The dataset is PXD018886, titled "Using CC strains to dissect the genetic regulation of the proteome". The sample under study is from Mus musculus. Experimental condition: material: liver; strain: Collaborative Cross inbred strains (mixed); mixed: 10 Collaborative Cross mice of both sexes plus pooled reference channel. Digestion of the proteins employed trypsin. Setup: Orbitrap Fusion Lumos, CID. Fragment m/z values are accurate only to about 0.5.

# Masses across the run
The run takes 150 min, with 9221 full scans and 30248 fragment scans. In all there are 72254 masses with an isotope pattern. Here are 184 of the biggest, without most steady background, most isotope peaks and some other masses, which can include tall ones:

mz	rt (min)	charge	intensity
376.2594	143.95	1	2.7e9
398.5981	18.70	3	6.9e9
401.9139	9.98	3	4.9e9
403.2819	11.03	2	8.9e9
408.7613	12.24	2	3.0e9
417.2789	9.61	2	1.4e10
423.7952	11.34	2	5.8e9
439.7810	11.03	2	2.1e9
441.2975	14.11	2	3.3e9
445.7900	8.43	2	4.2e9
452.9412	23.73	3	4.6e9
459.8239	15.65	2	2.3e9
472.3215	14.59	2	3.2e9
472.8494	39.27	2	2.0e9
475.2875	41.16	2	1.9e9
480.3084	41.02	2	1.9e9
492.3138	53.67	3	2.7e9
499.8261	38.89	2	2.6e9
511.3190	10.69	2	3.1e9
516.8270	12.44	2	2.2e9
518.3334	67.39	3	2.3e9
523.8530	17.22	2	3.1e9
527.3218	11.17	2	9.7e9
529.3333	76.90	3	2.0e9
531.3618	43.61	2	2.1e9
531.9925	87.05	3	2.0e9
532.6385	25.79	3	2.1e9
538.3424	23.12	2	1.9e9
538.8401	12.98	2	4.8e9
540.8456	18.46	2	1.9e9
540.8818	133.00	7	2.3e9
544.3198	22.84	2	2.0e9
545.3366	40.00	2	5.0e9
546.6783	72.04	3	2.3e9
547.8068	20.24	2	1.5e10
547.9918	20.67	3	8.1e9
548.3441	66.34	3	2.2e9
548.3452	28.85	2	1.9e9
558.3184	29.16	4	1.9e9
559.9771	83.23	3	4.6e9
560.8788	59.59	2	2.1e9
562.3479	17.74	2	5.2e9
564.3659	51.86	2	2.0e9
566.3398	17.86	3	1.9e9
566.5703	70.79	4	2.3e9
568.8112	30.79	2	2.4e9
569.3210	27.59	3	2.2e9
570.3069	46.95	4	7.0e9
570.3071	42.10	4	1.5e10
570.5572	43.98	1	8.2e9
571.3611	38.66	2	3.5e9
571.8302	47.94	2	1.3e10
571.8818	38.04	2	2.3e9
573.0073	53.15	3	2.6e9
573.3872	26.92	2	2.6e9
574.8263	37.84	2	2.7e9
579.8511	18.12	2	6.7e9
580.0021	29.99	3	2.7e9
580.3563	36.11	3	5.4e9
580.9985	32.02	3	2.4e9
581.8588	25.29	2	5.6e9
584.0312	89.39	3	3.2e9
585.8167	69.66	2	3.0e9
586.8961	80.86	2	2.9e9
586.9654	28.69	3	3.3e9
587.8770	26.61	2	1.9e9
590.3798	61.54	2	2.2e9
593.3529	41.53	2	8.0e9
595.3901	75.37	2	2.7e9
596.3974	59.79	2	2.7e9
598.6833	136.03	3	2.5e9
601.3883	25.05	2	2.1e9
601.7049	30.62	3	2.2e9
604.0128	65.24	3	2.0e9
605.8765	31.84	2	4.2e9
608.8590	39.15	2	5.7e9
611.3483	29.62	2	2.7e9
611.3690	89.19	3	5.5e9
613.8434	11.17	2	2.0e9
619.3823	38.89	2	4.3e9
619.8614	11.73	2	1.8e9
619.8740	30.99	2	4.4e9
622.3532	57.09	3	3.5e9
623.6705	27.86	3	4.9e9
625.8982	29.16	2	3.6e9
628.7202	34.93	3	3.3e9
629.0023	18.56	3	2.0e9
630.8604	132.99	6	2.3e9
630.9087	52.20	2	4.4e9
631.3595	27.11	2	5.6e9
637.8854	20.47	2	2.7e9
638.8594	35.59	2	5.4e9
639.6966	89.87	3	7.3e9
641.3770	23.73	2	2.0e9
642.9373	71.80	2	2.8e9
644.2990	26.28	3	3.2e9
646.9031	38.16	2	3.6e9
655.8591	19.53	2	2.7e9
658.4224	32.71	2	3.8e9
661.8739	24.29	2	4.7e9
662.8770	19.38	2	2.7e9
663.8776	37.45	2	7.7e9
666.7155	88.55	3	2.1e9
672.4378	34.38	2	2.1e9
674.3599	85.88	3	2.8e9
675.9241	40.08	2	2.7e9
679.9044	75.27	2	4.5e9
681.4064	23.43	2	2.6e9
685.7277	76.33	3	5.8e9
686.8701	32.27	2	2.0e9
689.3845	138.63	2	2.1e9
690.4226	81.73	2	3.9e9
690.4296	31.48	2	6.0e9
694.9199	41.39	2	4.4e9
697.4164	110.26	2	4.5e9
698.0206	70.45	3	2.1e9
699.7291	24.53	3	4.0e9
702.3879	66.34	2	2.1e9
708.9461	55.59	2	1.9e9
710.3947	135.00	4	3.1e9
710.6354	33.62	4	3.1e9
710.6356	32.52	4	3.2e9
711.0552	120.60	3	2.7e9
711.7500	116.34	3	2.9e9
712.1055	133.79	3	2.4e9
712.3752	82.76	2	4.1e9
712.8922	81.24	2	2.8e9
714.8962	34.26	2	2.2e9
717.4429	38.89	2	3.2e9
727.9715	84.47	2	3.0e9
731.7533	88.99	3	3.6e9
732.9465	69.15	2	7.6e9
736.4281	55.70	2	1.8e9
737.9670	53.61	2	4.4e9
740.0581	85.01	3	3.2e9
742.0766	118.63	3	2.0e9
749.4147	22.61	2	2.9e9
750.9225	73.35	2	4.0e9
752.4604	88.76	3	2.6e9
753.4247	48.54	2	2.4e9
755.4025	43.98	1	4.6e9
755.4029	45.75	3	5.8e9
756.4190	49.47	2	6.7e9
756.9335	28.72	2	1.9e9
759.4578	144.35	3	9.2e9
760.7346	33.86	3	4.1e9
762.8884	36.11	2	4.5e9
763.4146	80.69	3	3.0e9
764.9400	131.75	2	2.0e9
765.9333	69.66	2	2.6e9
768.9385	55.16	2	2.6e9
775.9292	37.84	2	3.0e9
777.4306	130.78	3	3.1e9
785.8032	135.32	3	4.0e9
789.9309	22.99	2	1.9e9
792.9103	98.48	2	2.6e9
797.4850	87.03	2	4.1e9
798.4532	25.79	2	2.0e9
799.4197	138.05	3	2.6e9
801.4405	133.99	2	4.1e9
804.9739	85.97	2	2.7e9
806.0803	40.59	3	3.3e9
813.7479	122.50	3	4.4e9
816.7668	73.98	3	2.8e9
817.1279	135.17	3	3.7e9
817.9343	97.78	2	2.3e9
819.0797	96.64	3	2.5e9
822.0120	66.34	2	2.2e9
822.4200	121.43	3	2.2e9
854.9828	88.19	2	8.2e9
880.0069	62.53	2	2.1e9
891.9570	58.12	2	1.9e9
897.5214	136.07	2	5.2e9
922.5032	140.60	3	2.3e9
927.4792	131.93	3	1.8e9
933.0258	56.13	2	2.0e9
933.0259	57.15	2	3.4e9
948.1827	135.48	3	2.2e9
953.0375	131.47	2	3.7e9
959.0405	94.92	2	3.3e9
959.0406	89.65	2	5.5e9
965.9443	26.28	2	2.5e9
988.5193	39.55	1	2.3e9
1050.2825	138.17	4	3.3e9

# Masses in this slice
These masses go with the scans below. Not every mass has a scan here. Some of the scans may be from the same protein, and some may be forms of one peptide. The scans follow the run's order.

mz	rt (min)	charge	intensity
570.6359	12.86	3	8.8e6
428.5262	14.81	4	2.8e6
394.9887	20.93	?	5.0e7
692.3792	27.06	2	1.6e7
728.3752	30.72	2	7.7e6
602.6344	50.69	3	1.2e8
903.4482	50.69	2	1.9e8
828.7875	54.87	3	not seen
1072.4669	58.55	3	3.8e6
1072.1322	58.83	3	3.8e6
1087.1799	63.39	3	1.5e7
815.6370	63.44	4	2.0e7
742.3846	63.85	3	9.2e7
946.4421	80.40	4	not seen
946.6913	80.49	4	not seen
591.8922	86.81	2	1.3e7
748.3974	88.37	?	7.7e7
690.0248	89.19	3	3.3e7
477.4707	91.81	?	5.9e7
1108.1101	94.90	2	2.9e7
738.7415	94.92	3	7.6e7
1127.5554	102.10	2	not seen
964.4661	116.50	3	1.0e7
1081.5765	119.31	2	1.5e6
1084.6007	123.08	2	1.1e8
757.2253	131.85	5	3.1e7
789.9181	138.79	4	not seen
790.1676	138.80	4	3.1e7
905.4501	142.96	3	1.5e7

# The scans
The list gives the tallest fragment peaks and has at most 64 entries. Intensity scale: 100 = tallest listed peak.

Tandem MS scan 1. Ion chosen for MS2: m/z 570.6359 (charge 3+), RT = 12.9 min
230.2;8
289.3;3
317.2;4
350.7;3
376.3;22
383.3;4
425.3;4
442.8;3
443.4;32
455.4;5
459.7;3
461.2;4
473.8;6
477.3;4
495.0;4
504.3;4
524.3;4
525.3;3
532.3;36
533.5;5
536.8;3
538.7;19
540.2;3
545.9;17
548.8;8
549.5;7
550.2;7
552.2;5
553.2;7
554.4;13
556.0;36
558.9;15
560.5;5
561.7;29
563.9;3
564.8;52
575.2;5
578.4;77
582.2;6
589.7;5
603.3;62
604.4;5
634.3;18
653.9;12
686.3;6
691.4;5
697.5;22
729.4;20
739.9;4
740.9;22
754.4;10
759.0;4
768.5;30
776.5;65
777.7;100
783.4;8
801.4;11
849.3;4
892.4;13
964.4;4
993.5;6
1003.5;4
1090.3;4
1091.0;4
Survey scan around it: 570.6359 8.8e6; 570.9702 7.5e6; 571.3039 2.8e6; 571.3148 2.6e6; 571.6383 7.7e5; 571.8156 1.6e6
Best hit: (+229.16)-SSGAAPTYFRPNGR
Reliability: very strong, 99%
From: 85/88 kDa calcium-independent phospholipase A2 (Pla2g6, P97819)
Annotated peaks:
443.4  y4
455.4  y7++
554.4  y9++
653.9  y12++
697.5  y13++
317.2  b1
461.2  b3
532.3  b4
603.3  b5
801.4  b7
964.4  b8
556.0  b9++
634.3  b10++
739.9  b12++
768.5  b13++
729.4  y6-NH3
892.4  y7-NH3
783.4  b7-H2O
376.3  a2
564.8  p-H2O+++
604.4  b5 isotope

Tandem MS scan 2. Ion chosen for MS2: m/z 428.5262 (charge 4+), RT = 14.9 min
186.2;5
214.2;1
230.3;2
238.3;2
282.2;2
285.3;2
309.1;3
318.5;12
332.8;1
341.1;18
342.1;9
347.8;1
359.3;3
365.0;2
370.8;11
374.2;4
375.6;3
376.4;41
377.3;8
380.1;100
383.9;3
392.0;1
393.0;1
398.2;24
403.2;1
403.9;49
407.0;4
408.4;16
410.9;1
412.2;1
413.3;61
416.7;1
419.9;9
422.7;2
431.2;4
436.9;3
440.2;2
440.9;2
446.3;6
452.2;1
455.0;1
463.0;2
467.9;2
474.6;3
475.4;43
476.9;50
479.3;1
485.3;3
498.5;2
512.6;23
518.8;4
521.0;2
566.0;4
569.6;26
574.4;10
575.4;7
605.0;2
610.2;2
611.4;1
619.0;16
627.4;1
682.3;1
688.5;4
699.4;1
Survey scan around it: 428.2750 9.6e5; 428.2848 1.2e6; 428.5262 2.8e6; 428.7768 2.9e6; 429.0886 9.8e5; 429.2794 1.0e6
Best hit: (+229.16)-K(+229.16)LDHANVVK(+229.16)
Reliability: very strong, 99%
From: Inhibitor of nuclear factor kappa-B kinase subunit alpha (Chuk, Q60680)
Annotated peaks:
376.4  y1
475.4  y2
574.4  y3
688.5  y4
408.4  b3++
476.9  b4++
318.5  b4+++
512.6  b5++
569.6  b6++
619.0  b7++
413.3  b7+++
359.3  y1-NH3
380.1  y5++ or b6+++
377.3  y1 isotope

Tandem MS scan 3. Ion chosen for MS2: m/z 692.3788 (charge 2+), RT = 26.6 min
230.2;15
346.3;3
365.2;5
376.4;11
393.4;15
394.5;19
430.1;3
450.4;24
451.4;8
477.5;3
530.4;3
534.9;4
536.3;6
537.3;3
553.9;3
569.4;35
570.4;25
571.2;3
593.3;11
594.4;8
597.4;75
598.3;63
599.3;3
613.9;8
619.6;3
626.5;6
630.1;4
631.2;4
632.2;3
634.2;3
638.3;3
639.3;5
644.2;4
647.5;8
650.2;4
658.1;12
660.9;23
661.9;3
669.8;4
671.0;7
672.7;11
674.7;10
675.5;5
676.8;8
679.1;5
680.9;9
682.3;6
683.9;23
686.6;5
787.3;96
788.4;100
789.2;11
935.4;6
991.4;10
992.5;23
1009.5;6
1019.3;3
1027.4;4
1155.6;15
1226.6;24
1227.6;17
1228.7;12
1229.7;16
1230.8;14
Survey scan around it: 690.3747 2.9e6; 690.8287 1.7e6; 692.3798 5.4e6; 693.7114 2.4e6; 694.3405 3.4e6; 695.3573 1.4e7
Best hit: (+229.16)-YGFPPGC(+57.02)K(+229.16)
Reliability: strong, 95%
From: Xylulose kinase (Xylb, Q3TNA1)
Annotated peaks:
376.4  y1
536.3  y2
593.3  y3
787.3  y5
394.5  y5++
991.4  y7
393.4  b1
450.4  b2
597.4  b3
365.2  a1
569.4  a3
451.4  b2 isotope

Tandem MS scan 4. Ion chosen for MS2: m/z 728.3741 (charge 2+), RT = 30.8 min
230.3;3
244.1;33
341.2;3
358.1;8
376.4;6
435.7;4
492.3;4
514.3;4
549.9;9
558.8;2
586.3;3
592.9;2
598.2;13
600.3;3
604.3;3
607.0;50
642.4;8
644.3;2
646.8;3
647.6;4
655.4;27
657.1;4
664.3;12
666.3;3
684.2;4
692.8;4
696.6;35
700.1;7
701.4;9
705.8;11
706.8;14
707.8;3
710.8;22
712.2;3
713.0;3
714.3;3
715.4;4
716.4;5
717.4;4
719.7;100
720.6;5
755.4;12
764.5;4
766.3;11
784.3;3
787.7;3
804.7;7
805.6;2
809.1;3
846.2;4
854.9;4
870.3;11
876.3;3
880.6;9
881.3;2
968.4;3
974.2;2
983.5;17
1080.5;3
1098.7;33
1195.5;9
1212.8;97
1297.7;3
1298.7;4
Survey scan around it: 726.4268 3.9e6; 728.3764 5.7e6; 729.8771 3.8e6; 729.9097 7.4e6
Best hit: (+229.16)-FHQLDIDNPQ
Reliability: very strong, 99%
From: Carbonyl reductase [NADPH] 1 (Cbr1, P48758)
Annotated peaks:
244.1  y2
358.1  y3
586.3  y5
701.4  y6
514.3  b2
642.4  b3
755.4  b4
870.3  b5
983.5  b6
1098.7  b7
549.9  b7++
1212.8  b8
607.0  b8++
655.4  b9++
341.2  y3-NH3
684.2  y6-NH3
1080.5  b7-H2O
1195.5  b8-NH3
719.7  p-H2O++

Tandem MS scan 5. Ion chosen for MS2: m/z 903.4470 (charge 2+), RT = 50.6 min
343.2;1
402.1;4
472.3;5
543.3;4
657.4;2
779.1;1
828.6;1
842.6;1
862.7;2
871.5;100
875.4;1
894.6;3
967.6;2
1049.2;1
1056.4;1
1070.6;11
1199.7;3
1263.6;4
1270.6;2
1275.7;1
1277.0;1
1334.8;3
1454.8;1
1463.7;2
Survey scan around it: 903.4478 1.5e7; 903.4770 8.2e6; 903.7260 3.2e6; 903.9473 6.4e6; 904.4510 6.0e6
Best hit: (+229.16)-LEAPC(+57.02)QQWM(+15.99)ELR
Reliability: strong, 90%
From: 5-hydroxyisourate hydrolase (Urah, Q9CRB3)
Annotated peaks:
1263.6  y9
1334.8  y10
472.3  b2
543.3  b3
894.6  p-H2O++

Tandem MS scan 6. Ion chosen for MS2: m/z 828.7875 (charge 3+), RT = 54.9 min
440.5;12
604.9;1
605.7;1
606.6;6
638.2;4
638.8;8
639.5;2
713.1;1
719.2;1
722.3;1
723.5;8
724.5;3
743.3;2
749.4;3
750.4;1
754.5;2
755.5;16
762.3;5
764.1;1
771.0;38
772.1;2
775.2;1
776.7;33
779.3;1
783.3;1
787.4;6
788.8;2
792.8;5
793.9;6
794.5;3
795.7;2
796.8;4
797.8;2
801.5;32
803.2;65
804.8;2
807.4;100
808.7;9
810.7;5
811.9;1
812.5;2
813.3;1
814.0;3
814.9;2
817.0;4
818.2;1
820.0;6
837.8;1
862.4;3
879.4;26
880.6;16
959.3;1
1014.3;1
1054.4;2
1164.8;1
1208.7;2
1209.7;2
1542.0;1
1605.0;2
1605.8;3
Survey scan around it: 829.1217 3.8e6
Best hit: (+229.16)-M(+15.99)IMATNRPDTLDPALLRPGR at M+1
Reliability: weak, 40%
Next best: (+229.16)-MIM(+15.99)ATNRPDTLDPALLRPGR at M+1 [very weak, 20%]
The peaks do not settle the modification site.
From: 26S proteasome regulatory subunit 10B (Psmc6, P62334), if the peptide is right
Annotated peaks (best match):
879.4  y8
440.5  y8++
1208.7  y11
1054.4  y19++
803.2  b12++
793.9  b12-H2O++
880.6  y8 isotope

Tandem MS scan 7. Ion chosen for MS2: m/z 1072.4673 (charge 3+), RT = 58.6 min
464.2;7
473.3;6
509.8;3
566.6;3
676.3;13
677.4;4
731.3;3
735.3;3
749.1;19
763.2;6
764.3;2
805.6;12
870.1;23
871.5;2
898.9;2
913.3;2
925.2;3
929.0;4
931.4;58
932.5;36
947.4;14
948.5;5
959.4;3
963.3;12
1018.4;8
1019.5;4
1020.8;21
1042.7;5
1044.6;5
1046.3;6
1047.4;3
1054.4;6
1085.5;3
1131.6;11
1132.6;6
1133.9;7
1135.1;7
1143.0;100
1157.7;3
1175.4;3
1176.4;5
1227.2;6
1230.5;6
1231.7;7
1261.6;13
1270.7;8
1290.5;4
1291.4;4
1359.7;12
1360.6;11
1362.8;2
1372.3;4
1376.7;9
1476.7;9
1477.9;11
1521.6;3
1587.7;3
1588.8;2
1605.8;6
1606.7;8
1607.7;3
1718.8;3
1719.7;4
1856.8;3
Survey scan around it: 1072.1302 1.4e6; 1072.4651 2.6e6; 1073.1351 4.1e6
Best hit: (+229.16)-AGDEETDAIVEHLEGEDEDPASPDC(+57.02)ER at M+1
Reliability: very strong, 99%
From: Required for drug-induced death protein 1 (Q8BGN9)
Annotated peaks:
464.2  y3
676.3  y5
763.2  y6
931.4  y8
1046.3  y9
1175.4  y10
1290.5  y11
1476.7  y13
1718.8  y15
1042.7  y18++
473.3  b3
731.3  b5
947.4  b7
1018.4  b8
1131.6  b9
1230.5  b10
1359.7  b11
749.1  b12++
805.6  b13++
870.1  b14++
963.3  b16++
1020.8  b17++
1143.0  b19++
913.3  y8-H2O
677.4  y5 isotope
764.3  y6 isotope
932.5  y8 isotope
948.5  b7 isotope
1019.5  b8 isotope
1047.4  y9 isotope
1132.6  b9 isotope
1360.6  b11 isotope

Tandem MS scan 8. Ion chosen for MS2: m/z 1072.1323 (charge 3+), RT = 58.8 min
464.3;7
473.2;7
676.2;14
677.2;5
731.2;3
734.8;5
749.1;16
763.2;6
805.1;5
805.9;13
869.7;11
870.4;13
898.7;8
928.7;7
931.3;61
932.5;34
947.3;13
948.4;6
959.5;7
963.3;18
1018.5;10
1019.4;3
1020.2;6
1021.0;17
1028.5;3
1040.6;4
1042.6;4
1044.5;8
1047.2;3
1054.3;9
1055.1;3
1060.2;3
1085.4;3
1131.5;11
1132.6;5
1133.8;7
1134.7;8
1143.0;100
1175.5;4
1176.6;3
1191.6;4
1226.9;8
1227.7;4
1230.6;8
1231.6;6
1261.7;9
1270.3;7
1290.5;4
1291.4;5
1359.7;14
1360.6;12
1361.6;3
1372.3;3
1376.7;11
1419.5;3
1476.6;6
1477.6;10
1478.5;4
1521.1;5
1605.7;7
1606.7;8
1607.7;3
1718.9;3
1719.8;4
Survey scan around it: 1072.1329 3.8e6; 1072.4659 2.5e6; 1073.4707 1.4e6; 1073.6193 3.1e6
Best hit: (+229.16)-AGDEETDAIVEHLEGEDEDPASPDC(+57.02)ER
Reliability: very strong, 99%
From: Required for drug-induced death protein 1 (Q8BGN9)
Annotated peaks:
464.3  y3
676.2  y5
763.2  y6
931.3  y8
1175.5  y10
1290.5  y11
1419.5  y12
1476.6  y13
1605.7  y14
1042.6  y18++
1134.7  y20++
473.2  b3
731.2  b5
947.3  b7
1018.5  b8
1131.5  b9
1230.6  b10
1359.7  b11
749.1  b12++
805.9  b13++
870.4  b14++
898.7  b15++
963.3  b16++
1143.0  b19++
1226.9  b21++
1270.3  b22++
1028.5  y9-H2O
677.2  y5 isotope
932.5  y8 isotope
948.4  b7 isotope
1019.4  b8 isotope
1132.6  b9 isotope
1176.6  y10 isotope
1231.6  b10 isotope
1360.6  b11 isotope

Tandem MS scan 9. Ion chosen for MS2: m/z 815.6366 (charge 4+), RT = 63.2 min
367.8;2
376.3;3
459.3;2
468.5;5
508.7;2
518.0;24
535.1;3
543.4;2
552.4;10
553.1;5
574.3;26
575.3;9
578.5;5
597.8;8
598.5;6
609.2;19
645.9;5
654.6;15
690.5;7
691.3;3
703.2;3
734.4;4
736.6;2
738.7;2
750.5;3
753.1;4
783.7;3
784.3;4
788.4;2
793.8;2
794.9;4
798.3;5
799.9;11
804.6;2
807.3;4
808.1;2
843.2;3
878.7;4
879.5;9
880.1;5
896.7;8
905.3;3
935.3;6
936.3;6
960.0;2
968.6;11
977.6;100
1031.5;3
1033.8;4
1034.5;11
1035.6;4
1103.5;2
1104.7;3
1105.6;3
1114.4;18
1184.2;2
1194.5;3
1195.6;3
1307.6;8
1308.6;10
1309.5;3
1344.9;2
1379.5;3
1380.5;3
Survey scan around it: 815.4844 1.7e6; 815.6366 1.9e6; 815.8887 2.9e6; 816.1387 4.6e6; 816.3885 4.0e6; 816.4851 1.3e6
Best hit: (+229.16)-GYQGDGQVC(+57.02)LPVDPC(+57.02)QTSYGNC(+57.02)PTK(+229.16)
Reliability: very strong, 99%
From: Stabilin-2 (Stab2, Q8R4U0)
Annotated peaks:
376.3  y1
574.3  y3
734.4  y4
905.3  y6
750.5  b5
807.3  b6
935.3  b7
1034.5  b8
518.0  b8++
1194.5  b9
597.8  b9++
1307.6  b10
654.6  b10++
459.3  y2-H2O
575.3  y3 isotope
808.1  b6 isotope
1035.6  b8 isotope
1195.6  b9 isotope

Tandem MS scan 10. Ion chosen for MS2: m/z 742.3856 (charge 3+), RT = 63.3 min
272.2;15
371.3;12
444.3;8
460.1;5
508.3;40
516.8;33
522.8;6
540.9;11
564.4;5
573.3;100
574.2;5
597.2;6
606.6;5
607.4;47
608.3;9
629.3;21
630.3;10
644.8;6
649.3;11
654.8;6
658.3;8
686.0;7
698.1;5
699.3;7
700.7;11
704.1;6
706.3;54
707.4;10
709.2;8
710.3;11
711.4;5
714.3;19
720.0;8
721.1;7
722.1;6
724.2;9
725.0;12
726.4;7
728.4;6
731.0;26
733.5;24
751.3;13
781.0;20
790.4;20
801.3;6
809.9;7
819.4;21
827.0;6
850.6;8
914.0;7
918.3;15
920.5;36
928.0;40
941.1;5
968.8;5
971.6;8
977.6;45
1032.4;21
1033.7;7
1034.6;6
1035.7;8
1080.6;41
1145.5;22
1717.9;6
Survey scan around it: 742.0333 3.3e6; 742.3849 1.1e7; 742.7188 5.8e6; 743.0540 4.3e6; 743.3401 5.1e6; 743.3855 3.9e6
Best hit: (+229.16)-DVEGC(+57.02)QNLC(+57.02)TLVVHVPR
Reliability: very strong, 99%
From: Stabilin-2 (Stab2, Q8R4U0)
Annotated peaks:
272.2  y2
371.3  y3
508.3  y4
607.4  y5
706.3  y6
819.4  y7
920.5  y8
1080.6  y9
540.9  y9++
654.8  y11++
827.0  y14++
941.1  y16++
444.3  b2
790.4  b5
918.3  b6
1032.4  b7
516.8  b7++
1145.5  b8
704.1  b10++
809.9  b12++
1717.9  b13
928.0  b14++
977.6  b15++
564.4  b8-H2O++
751.3  b11-H2O++
850.6  b13-H2O++
573.3  b3 or b8++
608.3  y5 isotope
707.4  y6 isotope

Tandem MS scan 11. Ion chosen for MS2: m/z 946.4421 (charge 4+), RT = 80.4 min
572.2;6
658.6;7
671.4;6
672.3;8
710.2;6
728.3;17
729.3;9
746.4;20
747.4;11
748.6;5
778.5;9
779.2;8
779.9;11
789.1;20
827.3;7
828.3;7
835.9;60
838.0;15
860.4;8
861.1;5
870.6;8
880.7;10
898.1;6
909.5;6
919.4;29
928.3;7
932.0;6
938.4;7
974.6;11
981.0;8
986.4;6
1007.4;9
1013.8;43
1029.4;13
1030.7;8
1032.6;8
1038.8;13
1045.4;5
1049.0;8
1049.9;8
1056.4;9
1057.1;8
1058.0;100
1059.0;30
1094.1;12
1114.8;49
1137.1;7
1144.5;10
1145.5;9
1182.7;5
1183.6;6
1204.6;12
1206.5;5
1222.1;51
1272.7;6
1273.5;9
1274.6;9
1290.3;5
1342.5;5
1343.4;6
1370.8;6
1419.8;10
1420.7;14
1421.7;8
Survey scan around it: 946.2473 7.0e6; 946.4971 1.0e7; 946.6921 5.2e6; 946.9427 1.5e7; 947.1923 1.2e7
Best hit: (+229.16)-C(+57.02)LQDNGQC(+57.02)HPDANC(+57.02)VDLHFQDTTVGVFHLR
Reliability: very strong, 99%
From: Stabilin-2 (Stab2, Q8R4U0)
Annotated peaks:
572.2  y4
671.4  y5
728.3  y6
827.3  y7
1029.4  y9
1144.5  y10
1272.7  y11
1419.8  y12
835.9  y14++
1114.8  y19++
746.4  b4
860.4  b5
1045.4  b7
1342.5  b9
870.6  b13++
1182.7  b18++
880.7  b20+++
729.3  y6 isotope
747.4  b4 isotope

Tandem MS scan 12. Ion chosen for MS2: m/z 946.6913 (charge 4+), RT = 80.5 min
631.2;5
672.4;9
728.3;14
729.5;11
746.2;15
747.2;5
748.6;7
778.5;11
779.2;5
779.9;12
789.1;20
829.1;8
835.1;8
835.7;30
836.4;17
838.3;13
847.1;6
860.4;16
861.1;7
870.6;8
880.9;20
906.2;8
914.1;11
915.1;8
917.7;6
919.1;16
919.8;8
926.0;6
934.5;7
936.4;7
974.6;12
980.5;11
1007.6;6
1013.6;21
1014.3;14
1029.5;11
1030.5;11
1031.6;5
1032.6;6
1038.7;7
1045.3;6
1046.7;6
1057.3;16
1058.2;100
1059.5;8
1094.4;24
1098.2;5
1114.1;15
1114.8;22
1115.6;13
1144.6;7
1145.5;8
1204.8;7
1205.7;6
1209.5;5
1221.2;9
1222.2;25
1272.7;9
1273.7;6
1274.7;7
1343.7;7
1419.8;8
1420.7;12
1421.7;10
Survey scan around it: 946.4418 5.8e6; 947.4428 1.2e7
Best hit: (+229.16)-C(+57.02)LQDNGQC(+57.02)HPDANC(+57.02)VDLHFQDTTVGVFHLR at M+1
Reliability: strong, 85%
From: Stabilin-2 (Stab2, Q8R4U0)
Annotated peaks:
728.3  y6
1029.5  y9
1144.6  y10
1272.7  y11
1419.8  y12
1221.2  y21++
1094.4  y28+++
631.2  b3
746.2  b4
860.4  b5
1045.3  b7
1057.3  b16++
1114.1  b17++
747.2  b4 isotope
1273.7  y11 isotope

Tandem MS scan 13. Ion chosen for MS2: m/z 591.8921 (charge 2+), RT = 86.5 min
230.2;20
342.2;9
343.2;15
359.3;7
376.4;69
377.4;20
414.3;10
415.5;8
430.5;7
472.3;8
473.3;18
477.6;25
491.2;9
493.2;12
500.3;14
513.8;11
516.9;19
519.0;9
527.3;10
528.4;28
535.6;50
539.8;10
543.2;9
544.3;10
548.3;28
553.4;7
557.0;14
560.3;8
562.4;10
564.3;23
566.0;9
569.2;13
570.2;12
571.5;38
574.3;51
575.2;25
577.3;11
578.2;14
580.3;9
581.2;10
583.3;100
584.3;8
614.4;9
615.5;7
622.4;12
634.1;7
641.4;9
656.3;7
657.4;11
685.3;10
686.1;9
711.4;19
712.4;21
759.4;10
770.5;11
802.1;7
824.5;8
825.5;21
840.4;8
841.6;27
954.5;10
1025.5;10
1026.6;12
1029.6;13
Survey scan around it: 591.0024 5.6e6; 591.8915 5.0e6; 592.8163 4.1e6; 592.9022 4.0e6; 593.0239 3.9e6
Best hit: (+229.16)-LAILALPSR
Reliability: very strong, 98%
From: Glycolipid transfer protein domain-containing protein 2 (Gltpd2, Q8K0R6)
Annotated peaks:
359.3  y3
472.3  y4
543.2  y5
656.3  y6
840.4  y8
343.2  b1
414.3  b2
527.3  b3
711.4  b5
824.5  b6
342.2  y3-NH3
376.4  y7-H2O++
622.4  b4-H2O
583.3  p-H2O++

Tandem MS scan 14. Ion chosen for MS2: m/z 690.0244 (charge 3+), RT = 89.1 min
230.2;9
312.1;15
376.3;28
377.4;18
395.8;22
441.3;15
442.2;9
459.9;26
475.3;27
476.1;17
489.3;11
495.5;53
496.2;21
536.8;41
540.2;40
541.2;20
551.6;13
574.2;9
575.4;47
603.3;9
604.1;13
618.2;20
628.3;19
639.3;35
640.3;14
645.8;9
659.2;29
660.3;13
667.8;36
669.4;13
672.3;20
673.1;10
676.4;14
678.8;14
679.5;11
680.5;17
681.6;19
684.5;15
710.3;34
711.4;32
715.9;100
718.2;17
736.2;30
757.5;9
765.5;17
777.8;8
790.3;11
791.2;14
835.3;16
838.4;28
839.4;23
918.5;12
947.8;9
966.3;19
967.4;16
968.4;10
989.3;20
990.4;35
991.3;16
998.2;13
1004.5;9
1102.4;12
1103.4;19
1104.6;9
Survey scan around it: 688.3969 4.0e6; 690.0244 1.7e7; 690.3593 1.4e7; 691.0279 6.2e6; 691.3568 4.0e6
Best hit: (+229.16)-NEWMQALQQAVVEHR
Reliability: very strong, 99%
From: Arf-GAP with Rho-GAP domain, ANK repeat and PH domain-containing protein 1 (Arap1, Q4LDD4)
Annotated peaks:
312.1  y2
441.3  y3
540.2  y4
639.3  y5
710.3  y6
838.4  y7
966.3  y8
659.2  b3
790.3  b4
918.5  b5
989.3  b6
1102.4  b7
541.2  y4 isotope
640.3  y5 isotope
660.3  b3 isotope

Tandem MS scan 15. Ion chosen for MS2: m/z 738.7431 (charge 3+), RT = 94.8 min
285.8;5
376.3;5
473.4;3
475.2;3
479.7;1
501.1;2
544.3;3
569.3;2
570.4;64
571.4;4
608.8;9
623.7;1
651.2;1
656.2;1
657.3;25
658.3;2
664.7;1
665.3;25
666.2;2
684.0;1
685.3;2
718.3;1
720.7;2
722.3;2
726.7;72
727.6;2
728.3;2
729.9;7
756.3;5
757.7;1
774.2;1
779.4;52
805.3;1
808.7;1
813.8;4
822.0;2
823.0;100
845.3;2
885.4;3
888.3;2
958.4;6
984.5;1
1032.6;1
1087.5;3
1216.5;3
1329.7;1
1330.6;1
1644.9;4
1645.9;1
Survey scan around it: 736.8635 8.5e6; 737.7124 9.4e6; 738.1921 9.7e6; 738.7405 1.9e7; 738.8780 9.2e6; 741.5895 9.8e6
Best hit: (+229.16)-TGSPLC(+57.02)IEEIEVSPPK(+229.16)
Reliability: very strong, 99%
From: All-trans-retinol dehydrogenase [NAD(+)] ADH4 (Adh4, Q9QYY9)
Annotated peaks:
376.3  y1
473.4  y2
570.4  y3
285.8  y3++
657.3  y4
885.4  y6
475.2  b3
845.3  b6
958.4  b7
1087.5  b8
1216.5  b9
608.8  b9++
1329.7  b10
665.3  b10++
729.9  b11++
779.4  b12++
1644.9  b13
823.0  b13++
720.7  b11-H2O++
571.4  y3 isotope
658.3  y4 isotope
1330.6  b10 isotope
1645.9  b13 isotope

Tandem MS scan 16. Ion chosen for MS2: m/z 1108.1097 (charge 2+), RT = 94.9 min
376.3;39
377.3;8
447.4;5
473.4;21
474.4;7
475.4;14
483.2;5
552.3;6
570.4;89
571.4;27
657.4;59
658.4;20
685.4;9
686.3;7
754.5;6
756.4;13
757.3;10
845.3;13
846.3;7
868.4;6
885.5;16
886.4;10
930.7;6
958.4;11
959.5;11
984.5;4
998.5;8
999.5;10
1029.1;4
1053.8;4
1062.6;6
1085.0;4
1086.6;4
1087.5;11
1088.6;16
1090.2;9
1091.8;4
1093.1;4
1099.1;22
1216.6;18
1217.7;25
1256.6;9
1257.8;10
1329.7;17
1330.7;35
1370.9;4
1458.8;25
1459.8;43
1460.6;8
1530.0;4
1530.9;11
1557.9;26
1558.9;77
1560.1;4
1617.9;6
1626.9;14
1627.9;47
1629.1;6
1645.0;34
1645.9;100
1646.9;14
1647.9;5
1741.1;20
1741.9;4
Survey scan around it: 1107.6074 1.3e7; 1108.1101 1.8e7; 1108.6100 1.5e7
Best hit: (+229.16)-TGSPLC(+57.02)IEEIEVSPPK(+229.16) at M+1
Reliability: very strong, 99%
From: All-trans-retinol dehydrogenase [NAD(+)] ADH4 (Adh4, Q9QYY9)
Annotated peaks:
376.3  y1
473.4  y2
570.4  y3
657.4  y4
756.4  y5
885.5  y6
998.5  y7
1256.6  y9
475.4  b3
685.4  b5
845.3  b6
958.4  b7
1087.5  b8
1216.6  b9
1329.7  b10
1458.8  b11
1557.9  b12
1645.0  b13
552.3  y3-H2O
868.4  y6-NH3
1626.9  b13-H2O
447.4  a3
930.7  a7
377.3  y1 isotope
474.4  y2 isotope
571.4  y3 isotope
658.4  y4 isotope
846.3  b6 isotope
886.4  y6 isotope

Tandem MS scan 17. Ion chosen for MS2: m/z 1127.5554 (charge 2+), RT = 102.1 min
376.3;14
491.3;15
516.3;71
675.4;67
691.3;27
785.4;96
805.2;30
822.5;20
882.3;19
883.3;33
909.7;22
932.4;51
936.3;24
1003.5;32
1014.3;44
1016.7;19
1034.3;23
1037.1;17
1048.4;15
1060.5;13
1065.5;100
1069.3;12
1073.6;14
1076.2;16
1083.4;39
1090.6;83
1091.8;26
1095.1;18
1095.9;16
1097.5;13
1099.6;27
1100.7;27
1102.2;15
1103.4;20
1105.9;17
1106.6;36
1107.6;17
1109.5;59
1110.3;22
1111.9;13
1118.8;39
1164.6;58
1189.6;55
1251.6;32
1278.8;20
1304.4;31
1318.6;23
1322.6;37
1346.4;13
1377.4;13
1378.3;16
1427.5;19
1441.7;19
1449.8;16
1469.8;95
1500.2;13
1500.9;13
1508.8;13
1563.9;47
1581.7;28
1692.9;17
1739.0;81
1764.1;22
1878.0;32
Best hit: (+229.16)-FNAENMEVSAFPGDVEIR
Reliability: very strong, 99%
From: Xylulose kinase (Xylb, Q3TNA1)
Annotated peaks:
516.3  y4
785.4  y7
932.4  y8
1003.5  y9
1090.6  y10
1189.6  y11
1318.6  y12
1449.8  y13
1563.9  y14
1692.9  y15
882.3  y16++
1878.0  y17
491.3  b2
691.3  b4
805.2  b5
936.3  b6
1065.5  b7
1164.6  b8
1251.6  b9
1322.6  b10
1469.8  b11
1739.0  b14
1073.6  y10-NH3
1048.4  b7-NH3
1441.7  a11
1118.8  p-H2O++

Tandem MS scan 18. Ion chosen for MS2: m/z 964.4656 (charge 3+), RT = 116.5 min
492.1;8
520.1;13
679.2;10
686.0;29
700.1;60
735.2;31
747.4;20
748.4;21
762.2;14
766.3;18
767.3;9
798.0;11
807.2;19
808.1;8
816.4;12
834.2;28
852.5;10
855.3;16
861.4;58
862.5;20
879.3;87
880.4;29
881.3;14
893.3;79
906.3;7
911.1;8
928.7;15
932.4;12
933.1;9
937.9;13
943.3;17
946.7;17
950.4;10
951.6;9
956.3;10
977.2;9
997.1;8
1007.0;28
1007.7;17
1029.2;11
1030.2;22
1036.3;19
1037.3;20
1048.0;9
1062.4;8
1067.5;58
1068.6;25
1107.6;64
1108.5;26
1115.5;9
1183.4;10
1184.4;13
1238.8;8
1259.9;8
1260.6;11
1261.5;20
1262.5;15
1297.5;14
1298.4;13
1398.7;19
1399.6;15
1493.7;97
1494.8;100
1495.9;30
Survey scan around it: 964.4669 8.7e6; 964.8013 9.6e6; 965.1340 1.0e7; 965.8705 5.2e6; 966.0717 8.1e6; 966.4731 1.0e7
Best hit: (+229.16)-GFNMSIPMPGHPVNFSDVTMEQAR
Reliability: very strong, 99%
From: Ubiquitin-like modifier-activating enzyme ATG7 (Atg7, Q9D906)
Annotated peaks:
735.2  y6
834.2  y7
1036.3  y9
1183.4  y10
1297.5  y11
1493.7  y13
747.4  y13++
893.3  y16++
1007.0  y18++
679.2  b4
766.3  b5
879.3  b6
1261.5  b10
1398.7  b11
700.1  b11++
798.0  b13++
855.3  b14++
928.7  b15++
1259.9  b21++
932.4  y8-NH3
861.4  b6-H2O
748.4  b12++ or b5-H2O
767.3  b5 isotope
862.5  b6-H2O isotope
880.4  b6 isotope
1262.5  b10 isotope
1298.4  y11 isotope
1399.6  b11 isotope
1494.8  y13 isotope

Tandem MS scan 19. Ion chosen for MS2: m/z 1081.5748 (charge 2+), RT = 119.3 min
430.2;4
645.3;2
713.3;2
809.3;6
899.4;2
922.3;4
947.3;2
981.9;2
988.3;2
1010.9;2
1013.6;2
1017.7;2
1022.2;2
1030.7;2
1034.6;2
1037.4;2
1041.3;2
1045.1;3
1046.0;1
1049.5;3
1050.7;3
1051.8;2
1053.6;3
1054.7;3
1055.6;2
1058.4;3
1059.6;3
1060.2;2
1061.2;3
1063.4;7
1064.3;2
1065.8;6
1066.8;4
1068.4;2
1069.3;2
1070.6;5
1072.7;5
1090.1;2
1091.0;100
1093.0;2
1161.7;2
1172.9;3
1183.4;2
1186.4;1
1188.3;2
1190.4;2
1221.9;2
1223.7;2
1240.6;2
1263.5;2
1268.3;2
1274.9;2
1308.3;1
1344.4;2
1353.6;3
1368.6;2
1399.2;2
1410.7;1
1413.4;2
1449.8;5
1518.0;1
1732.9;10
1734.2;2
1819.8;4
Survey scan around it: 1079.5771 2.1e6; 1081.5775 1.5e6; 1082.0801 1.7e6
Best hit: (+229.16)-LSPGEWNNLIGATYIER
Reliability: very strong, 99%
From: Threonine synthase-like 1 (Thnsl1, Q8BH55)
Annotated peaks:
809.3  y7
922.3  y8
1732.9  y15
1819.8  y16
430.2  b2
713.3  b5
1013.6  b7
1240.6  b9
1353.6  b10
1410.7  b11
1072.7  p-H2O++

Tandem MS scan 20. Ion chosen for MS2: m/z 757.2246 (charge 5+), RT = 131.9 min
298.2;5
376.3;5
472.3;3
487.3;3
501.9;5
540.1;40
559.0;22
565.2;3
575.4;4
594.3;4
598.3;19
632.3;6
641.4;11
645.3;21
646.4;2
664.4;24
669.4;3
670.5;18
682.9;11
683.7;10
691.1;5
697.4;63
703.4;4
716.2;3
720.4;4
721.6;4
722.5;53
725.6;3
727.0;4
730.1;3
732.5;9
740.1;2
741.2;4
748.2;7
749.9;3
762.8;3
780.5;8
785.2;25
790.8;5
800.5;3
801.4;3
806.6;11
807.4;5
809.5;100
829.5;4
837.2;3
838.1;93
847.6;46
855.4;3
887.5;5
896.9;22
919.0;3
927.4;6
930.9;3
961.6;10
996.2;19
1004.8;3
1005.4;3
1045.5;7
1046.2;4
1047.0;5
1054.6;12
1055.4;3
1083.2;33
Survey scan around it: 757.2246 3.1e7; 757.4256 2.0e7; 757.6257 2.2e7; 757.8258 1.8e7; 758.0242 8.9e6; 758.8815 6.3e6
Best hit: (+229.16)-ALFPVVLGHEC(+57.02)AGIVESVGPGVTNFK(+229.16)PGDK(+229.16)
Reliability: very strong, 99%
From: All-trans-retinol dehydrogenase [NAD(+)] ADH4 (Adh4, Q9QYY9)
Annotated peaks:
376.3  y1
645.3  y4
682.9  y8++
732.5  y9++
809.5  y11++
838.1  y12++
664.4  y15+++
697.4  y16+++
847.6  b14++
896.9  b15++
961.6  b16++
1054.6  b18++
1083.2  b19++
646.4  y4 isotope

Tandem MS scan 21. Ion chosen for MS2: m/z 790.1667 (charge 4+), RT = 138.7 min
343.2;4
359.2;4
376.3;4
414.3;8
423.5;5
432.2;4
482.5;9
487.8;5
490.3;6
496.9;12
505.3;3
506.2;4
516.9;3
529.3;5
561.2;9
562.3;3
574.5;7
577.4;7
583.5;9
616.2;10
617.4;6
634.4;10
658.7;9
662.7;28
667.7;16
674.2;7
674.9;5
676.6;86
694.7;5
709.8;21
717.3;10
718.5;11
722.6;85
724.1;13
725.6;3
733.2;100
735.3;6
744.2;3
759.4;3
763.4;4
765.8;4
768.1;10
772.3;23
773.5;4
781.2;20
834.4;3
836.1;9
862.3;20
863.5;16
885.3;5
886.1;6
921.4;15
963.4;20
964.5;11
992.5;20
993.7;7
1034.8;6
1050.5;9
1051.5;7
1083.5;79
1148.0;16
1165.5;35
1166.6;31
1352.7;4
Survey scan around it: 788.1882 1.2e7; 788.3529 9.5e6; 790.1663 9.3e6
Best hit: no peptide assigned

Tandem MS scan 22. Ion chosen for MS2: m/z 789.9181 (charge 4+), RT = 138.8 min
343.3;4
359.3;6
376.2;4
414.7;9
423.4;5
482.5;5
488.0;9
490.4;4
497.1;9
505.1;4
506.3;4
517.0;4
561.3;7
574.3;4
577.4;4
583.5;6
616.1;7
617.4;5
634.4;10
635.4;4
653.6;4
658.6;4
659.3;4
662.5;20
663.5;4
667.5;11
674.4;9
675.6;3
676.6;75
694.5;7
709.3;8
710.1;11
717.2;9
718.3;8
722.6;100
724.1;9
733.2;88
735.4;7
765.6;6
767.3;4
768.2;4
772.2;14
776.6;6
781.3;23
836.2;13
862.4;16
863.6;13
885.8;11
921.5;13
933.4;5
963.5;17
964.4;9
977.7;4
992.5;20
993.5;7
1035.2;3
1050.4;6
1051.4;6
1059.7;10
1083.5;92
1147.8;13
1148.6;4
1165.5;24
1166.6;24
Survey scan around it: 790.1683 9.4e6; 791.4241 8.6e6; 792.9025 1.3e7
Best hit: (+229.16)-YIQTQEPGGLAVIDWEEWRPVWVR
Reliability: strong, 90%
From: Hyaluronidase-2 (Hyal2, O35632)
Annotated peaks:
836.2  y12++
885.8  y13++
977.7  y15++
1083.5  y18++
722.6  y18+++
1147.8  y19++
506.3  b2
634.4  b3
735.4  b4
992.5  b6
617.4  b3-NH3
635.4  b3 isotope
993.5  b6 isotope

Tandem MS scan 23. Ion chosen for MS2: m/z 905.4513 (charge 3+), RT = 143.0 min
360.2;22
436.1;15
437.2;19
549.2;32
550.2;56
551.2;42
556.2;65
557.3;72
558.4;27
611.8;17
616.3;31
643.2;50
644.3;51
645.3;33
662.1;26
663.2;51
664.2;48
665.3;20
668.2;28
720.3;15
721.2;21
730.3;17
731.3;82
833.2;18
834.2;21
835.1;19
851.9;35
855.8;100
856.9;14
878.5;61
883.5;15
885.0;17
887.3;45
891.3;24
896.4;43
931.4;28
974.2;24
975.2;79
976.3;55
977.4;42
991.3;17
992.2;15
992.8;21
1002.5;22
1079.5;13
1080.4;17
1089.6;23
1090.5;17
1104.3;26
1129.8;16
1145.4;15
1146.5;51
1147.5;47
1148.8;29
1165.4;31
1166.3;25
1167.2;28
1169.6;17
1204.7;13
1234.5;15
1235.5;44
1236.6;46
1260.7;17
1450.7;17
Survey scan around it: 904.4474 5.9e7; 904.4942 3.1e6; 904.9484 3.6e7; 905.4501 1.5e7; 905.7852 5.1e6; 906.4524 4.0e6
Best hit: (+229.16)-LLFDGGVAYGIDC(+57.02)LLM(+15.99)DPTEGGR
Reliability: strong, 90%
From: Stabilin-2 (Stab2, Q8R4U0)
Annotated peaks:
616.3  y6
731.3  y7
878.5  y8
991.3  y9
1104.3  y10
931.4  b7
1002.5  b8
668.2  b11++
1450.7  b12
992.8  b16++
883.5  y16-H2O++
1089.6  b18-H2O++
1204.7  b10-H2O or b20-H2O++

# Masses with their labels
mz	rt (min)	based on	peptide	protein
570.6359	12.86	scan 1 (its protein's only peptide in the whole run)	(+229.16)-SSGAAPTYFRPNGR	Pla2g6 (rests on one peptide)
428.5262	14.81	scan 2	(+229.16)-K(+229.16)LDHANVVK(+229.16)	Chuk
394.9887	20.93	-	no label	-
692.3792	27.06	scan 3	(+229.16)-YGFPPGC(+57.02)K(+229.16)	Xylb
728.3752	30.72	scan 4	(+229.16)-FHQLDIDNPQ	Cbr1
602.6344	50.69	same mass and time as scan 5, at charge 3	(+229.16)-LEAPC(+57.02)QQWM(+15.99)ELR	Urah
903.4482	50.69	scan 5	(+229.16)-LEAPC(+57.02)QQWM(+15.99)ELR	Urah
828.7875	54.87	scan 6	(+229.16)-M(+15.99)IMATNRPDTLDPALLRPGR at M+1 (only a guess)	Psmc6, if the peptide is right
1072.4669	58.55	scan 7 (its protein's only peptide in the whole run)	(+229.16)-AGDEETDAIVEHLEGEDEDPASPDC(+57.02)ER at M+1	Required for drug-induced death protein 1 (Q8BGN9) (rests on one peptide)
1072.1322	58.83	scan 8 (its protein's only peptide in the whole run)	(+229.16)-AGDEETDAIVEHLEGEDEDPASPDC(+57.02)ER	Required for drug-induced death protein 1 (Q8BGN9) (rests on one peptide)
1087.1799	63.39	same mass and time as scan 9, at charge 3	(+229.16)-GYQGDGQVC(+57.02)LPVDPC(+57.02)QTSYGNC(+57.02)PTK(+229.16)	Stab2
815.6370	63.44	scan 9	(+229.16)-GYQGDGQVC(+57.02)LPVDPC(+57.02)QTSYGNC(+57.02)PTK(+229.16)	Stab2
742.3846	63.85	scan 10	(+229.16)-DVEGC(+57.02)QNLC(+57.02)TLVVHVPR	Stab2
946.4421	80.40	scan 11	(+229.16)-C(+57.02)LQDNGQC(+57.02)HPDANC(+57.02)VDLHFQDTTVGVFHLR	Stab2
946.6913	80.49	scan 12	(+229.16)-C(+57.02)LQDNGQC(+57.02)HPDANC(+57.02)VDLHFQDTTVGVFHLR at M+1	Stab2
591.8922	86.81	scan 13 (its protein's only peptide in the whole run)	(+229.16)-LAILALPSR	Gltpd2 (rests on one peptide)
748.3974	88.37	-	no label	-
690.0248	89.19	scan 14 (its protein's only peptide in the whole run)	(+229.16)-NEWMQALQQAVVEHR	Arap1 (rests on one peptide)
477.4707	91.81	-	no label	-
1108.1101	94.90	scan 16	(+229.16)-TGSPLC(+57.02)IEEIEVSPPK(+229.16) at M+1	Adh4
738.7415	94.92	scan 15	(+229.16)-TGSPLC(+57.02)IEEIEVSPPK(+229.16)	Adh4
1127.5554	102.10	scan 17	(+229.16)-FNAENMEVSAFPGDVEIR	Xylb
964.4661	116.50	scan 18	(+229.16)-GFNMSIPMPGHPVNFSDVTMEQAR	Atg7
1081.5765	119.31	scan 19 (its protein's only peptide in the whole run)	(+229.16)-LSPGEWNNLIGATYIER	Thnsl1 (rests on one peptide)
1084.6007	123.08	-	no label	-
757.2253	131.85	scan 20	(+229.16)-ALFPVVLGHEC(+57.02)AGIVESVGPGVTNFK(+229.16)PGDK(+229.16)	Adh4
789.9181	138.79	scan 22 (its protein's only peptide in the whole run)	(+229.16)-YIQTQEPGGLAVIDWEEWRPVWVR	Hyal2 (rests on one peptide)
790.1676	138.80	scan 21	no label	-
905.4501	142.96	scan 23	(+229.16)-LLFDGGVAYGIDC(+57.02)LLM(+15.99)DPTEGGR	Stab2

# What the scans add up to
- Scans 3 and 17: 2 peptides of Xylulose kinase (Xylb, Q3TNA1). These scans cover residues 281-288 and 407-424 of its 551 residues.
- Scans 9, 10, 11, 12 and 23: 4 peptides of Stabilin-2 (Stab2, Q8R4U0). These scans cover residues 275-299, 1874-1896, 1941-1957 and 2182-2211 of its 2559 residues.
- Scans 15, 16 and 20: 2 peptides of All-trans-retinol dehydrogenase [NAD(+)] ADH4 (Adh4, Q9QYY9). These scans cover residues 18-33 and 60-89 of its 377 residues.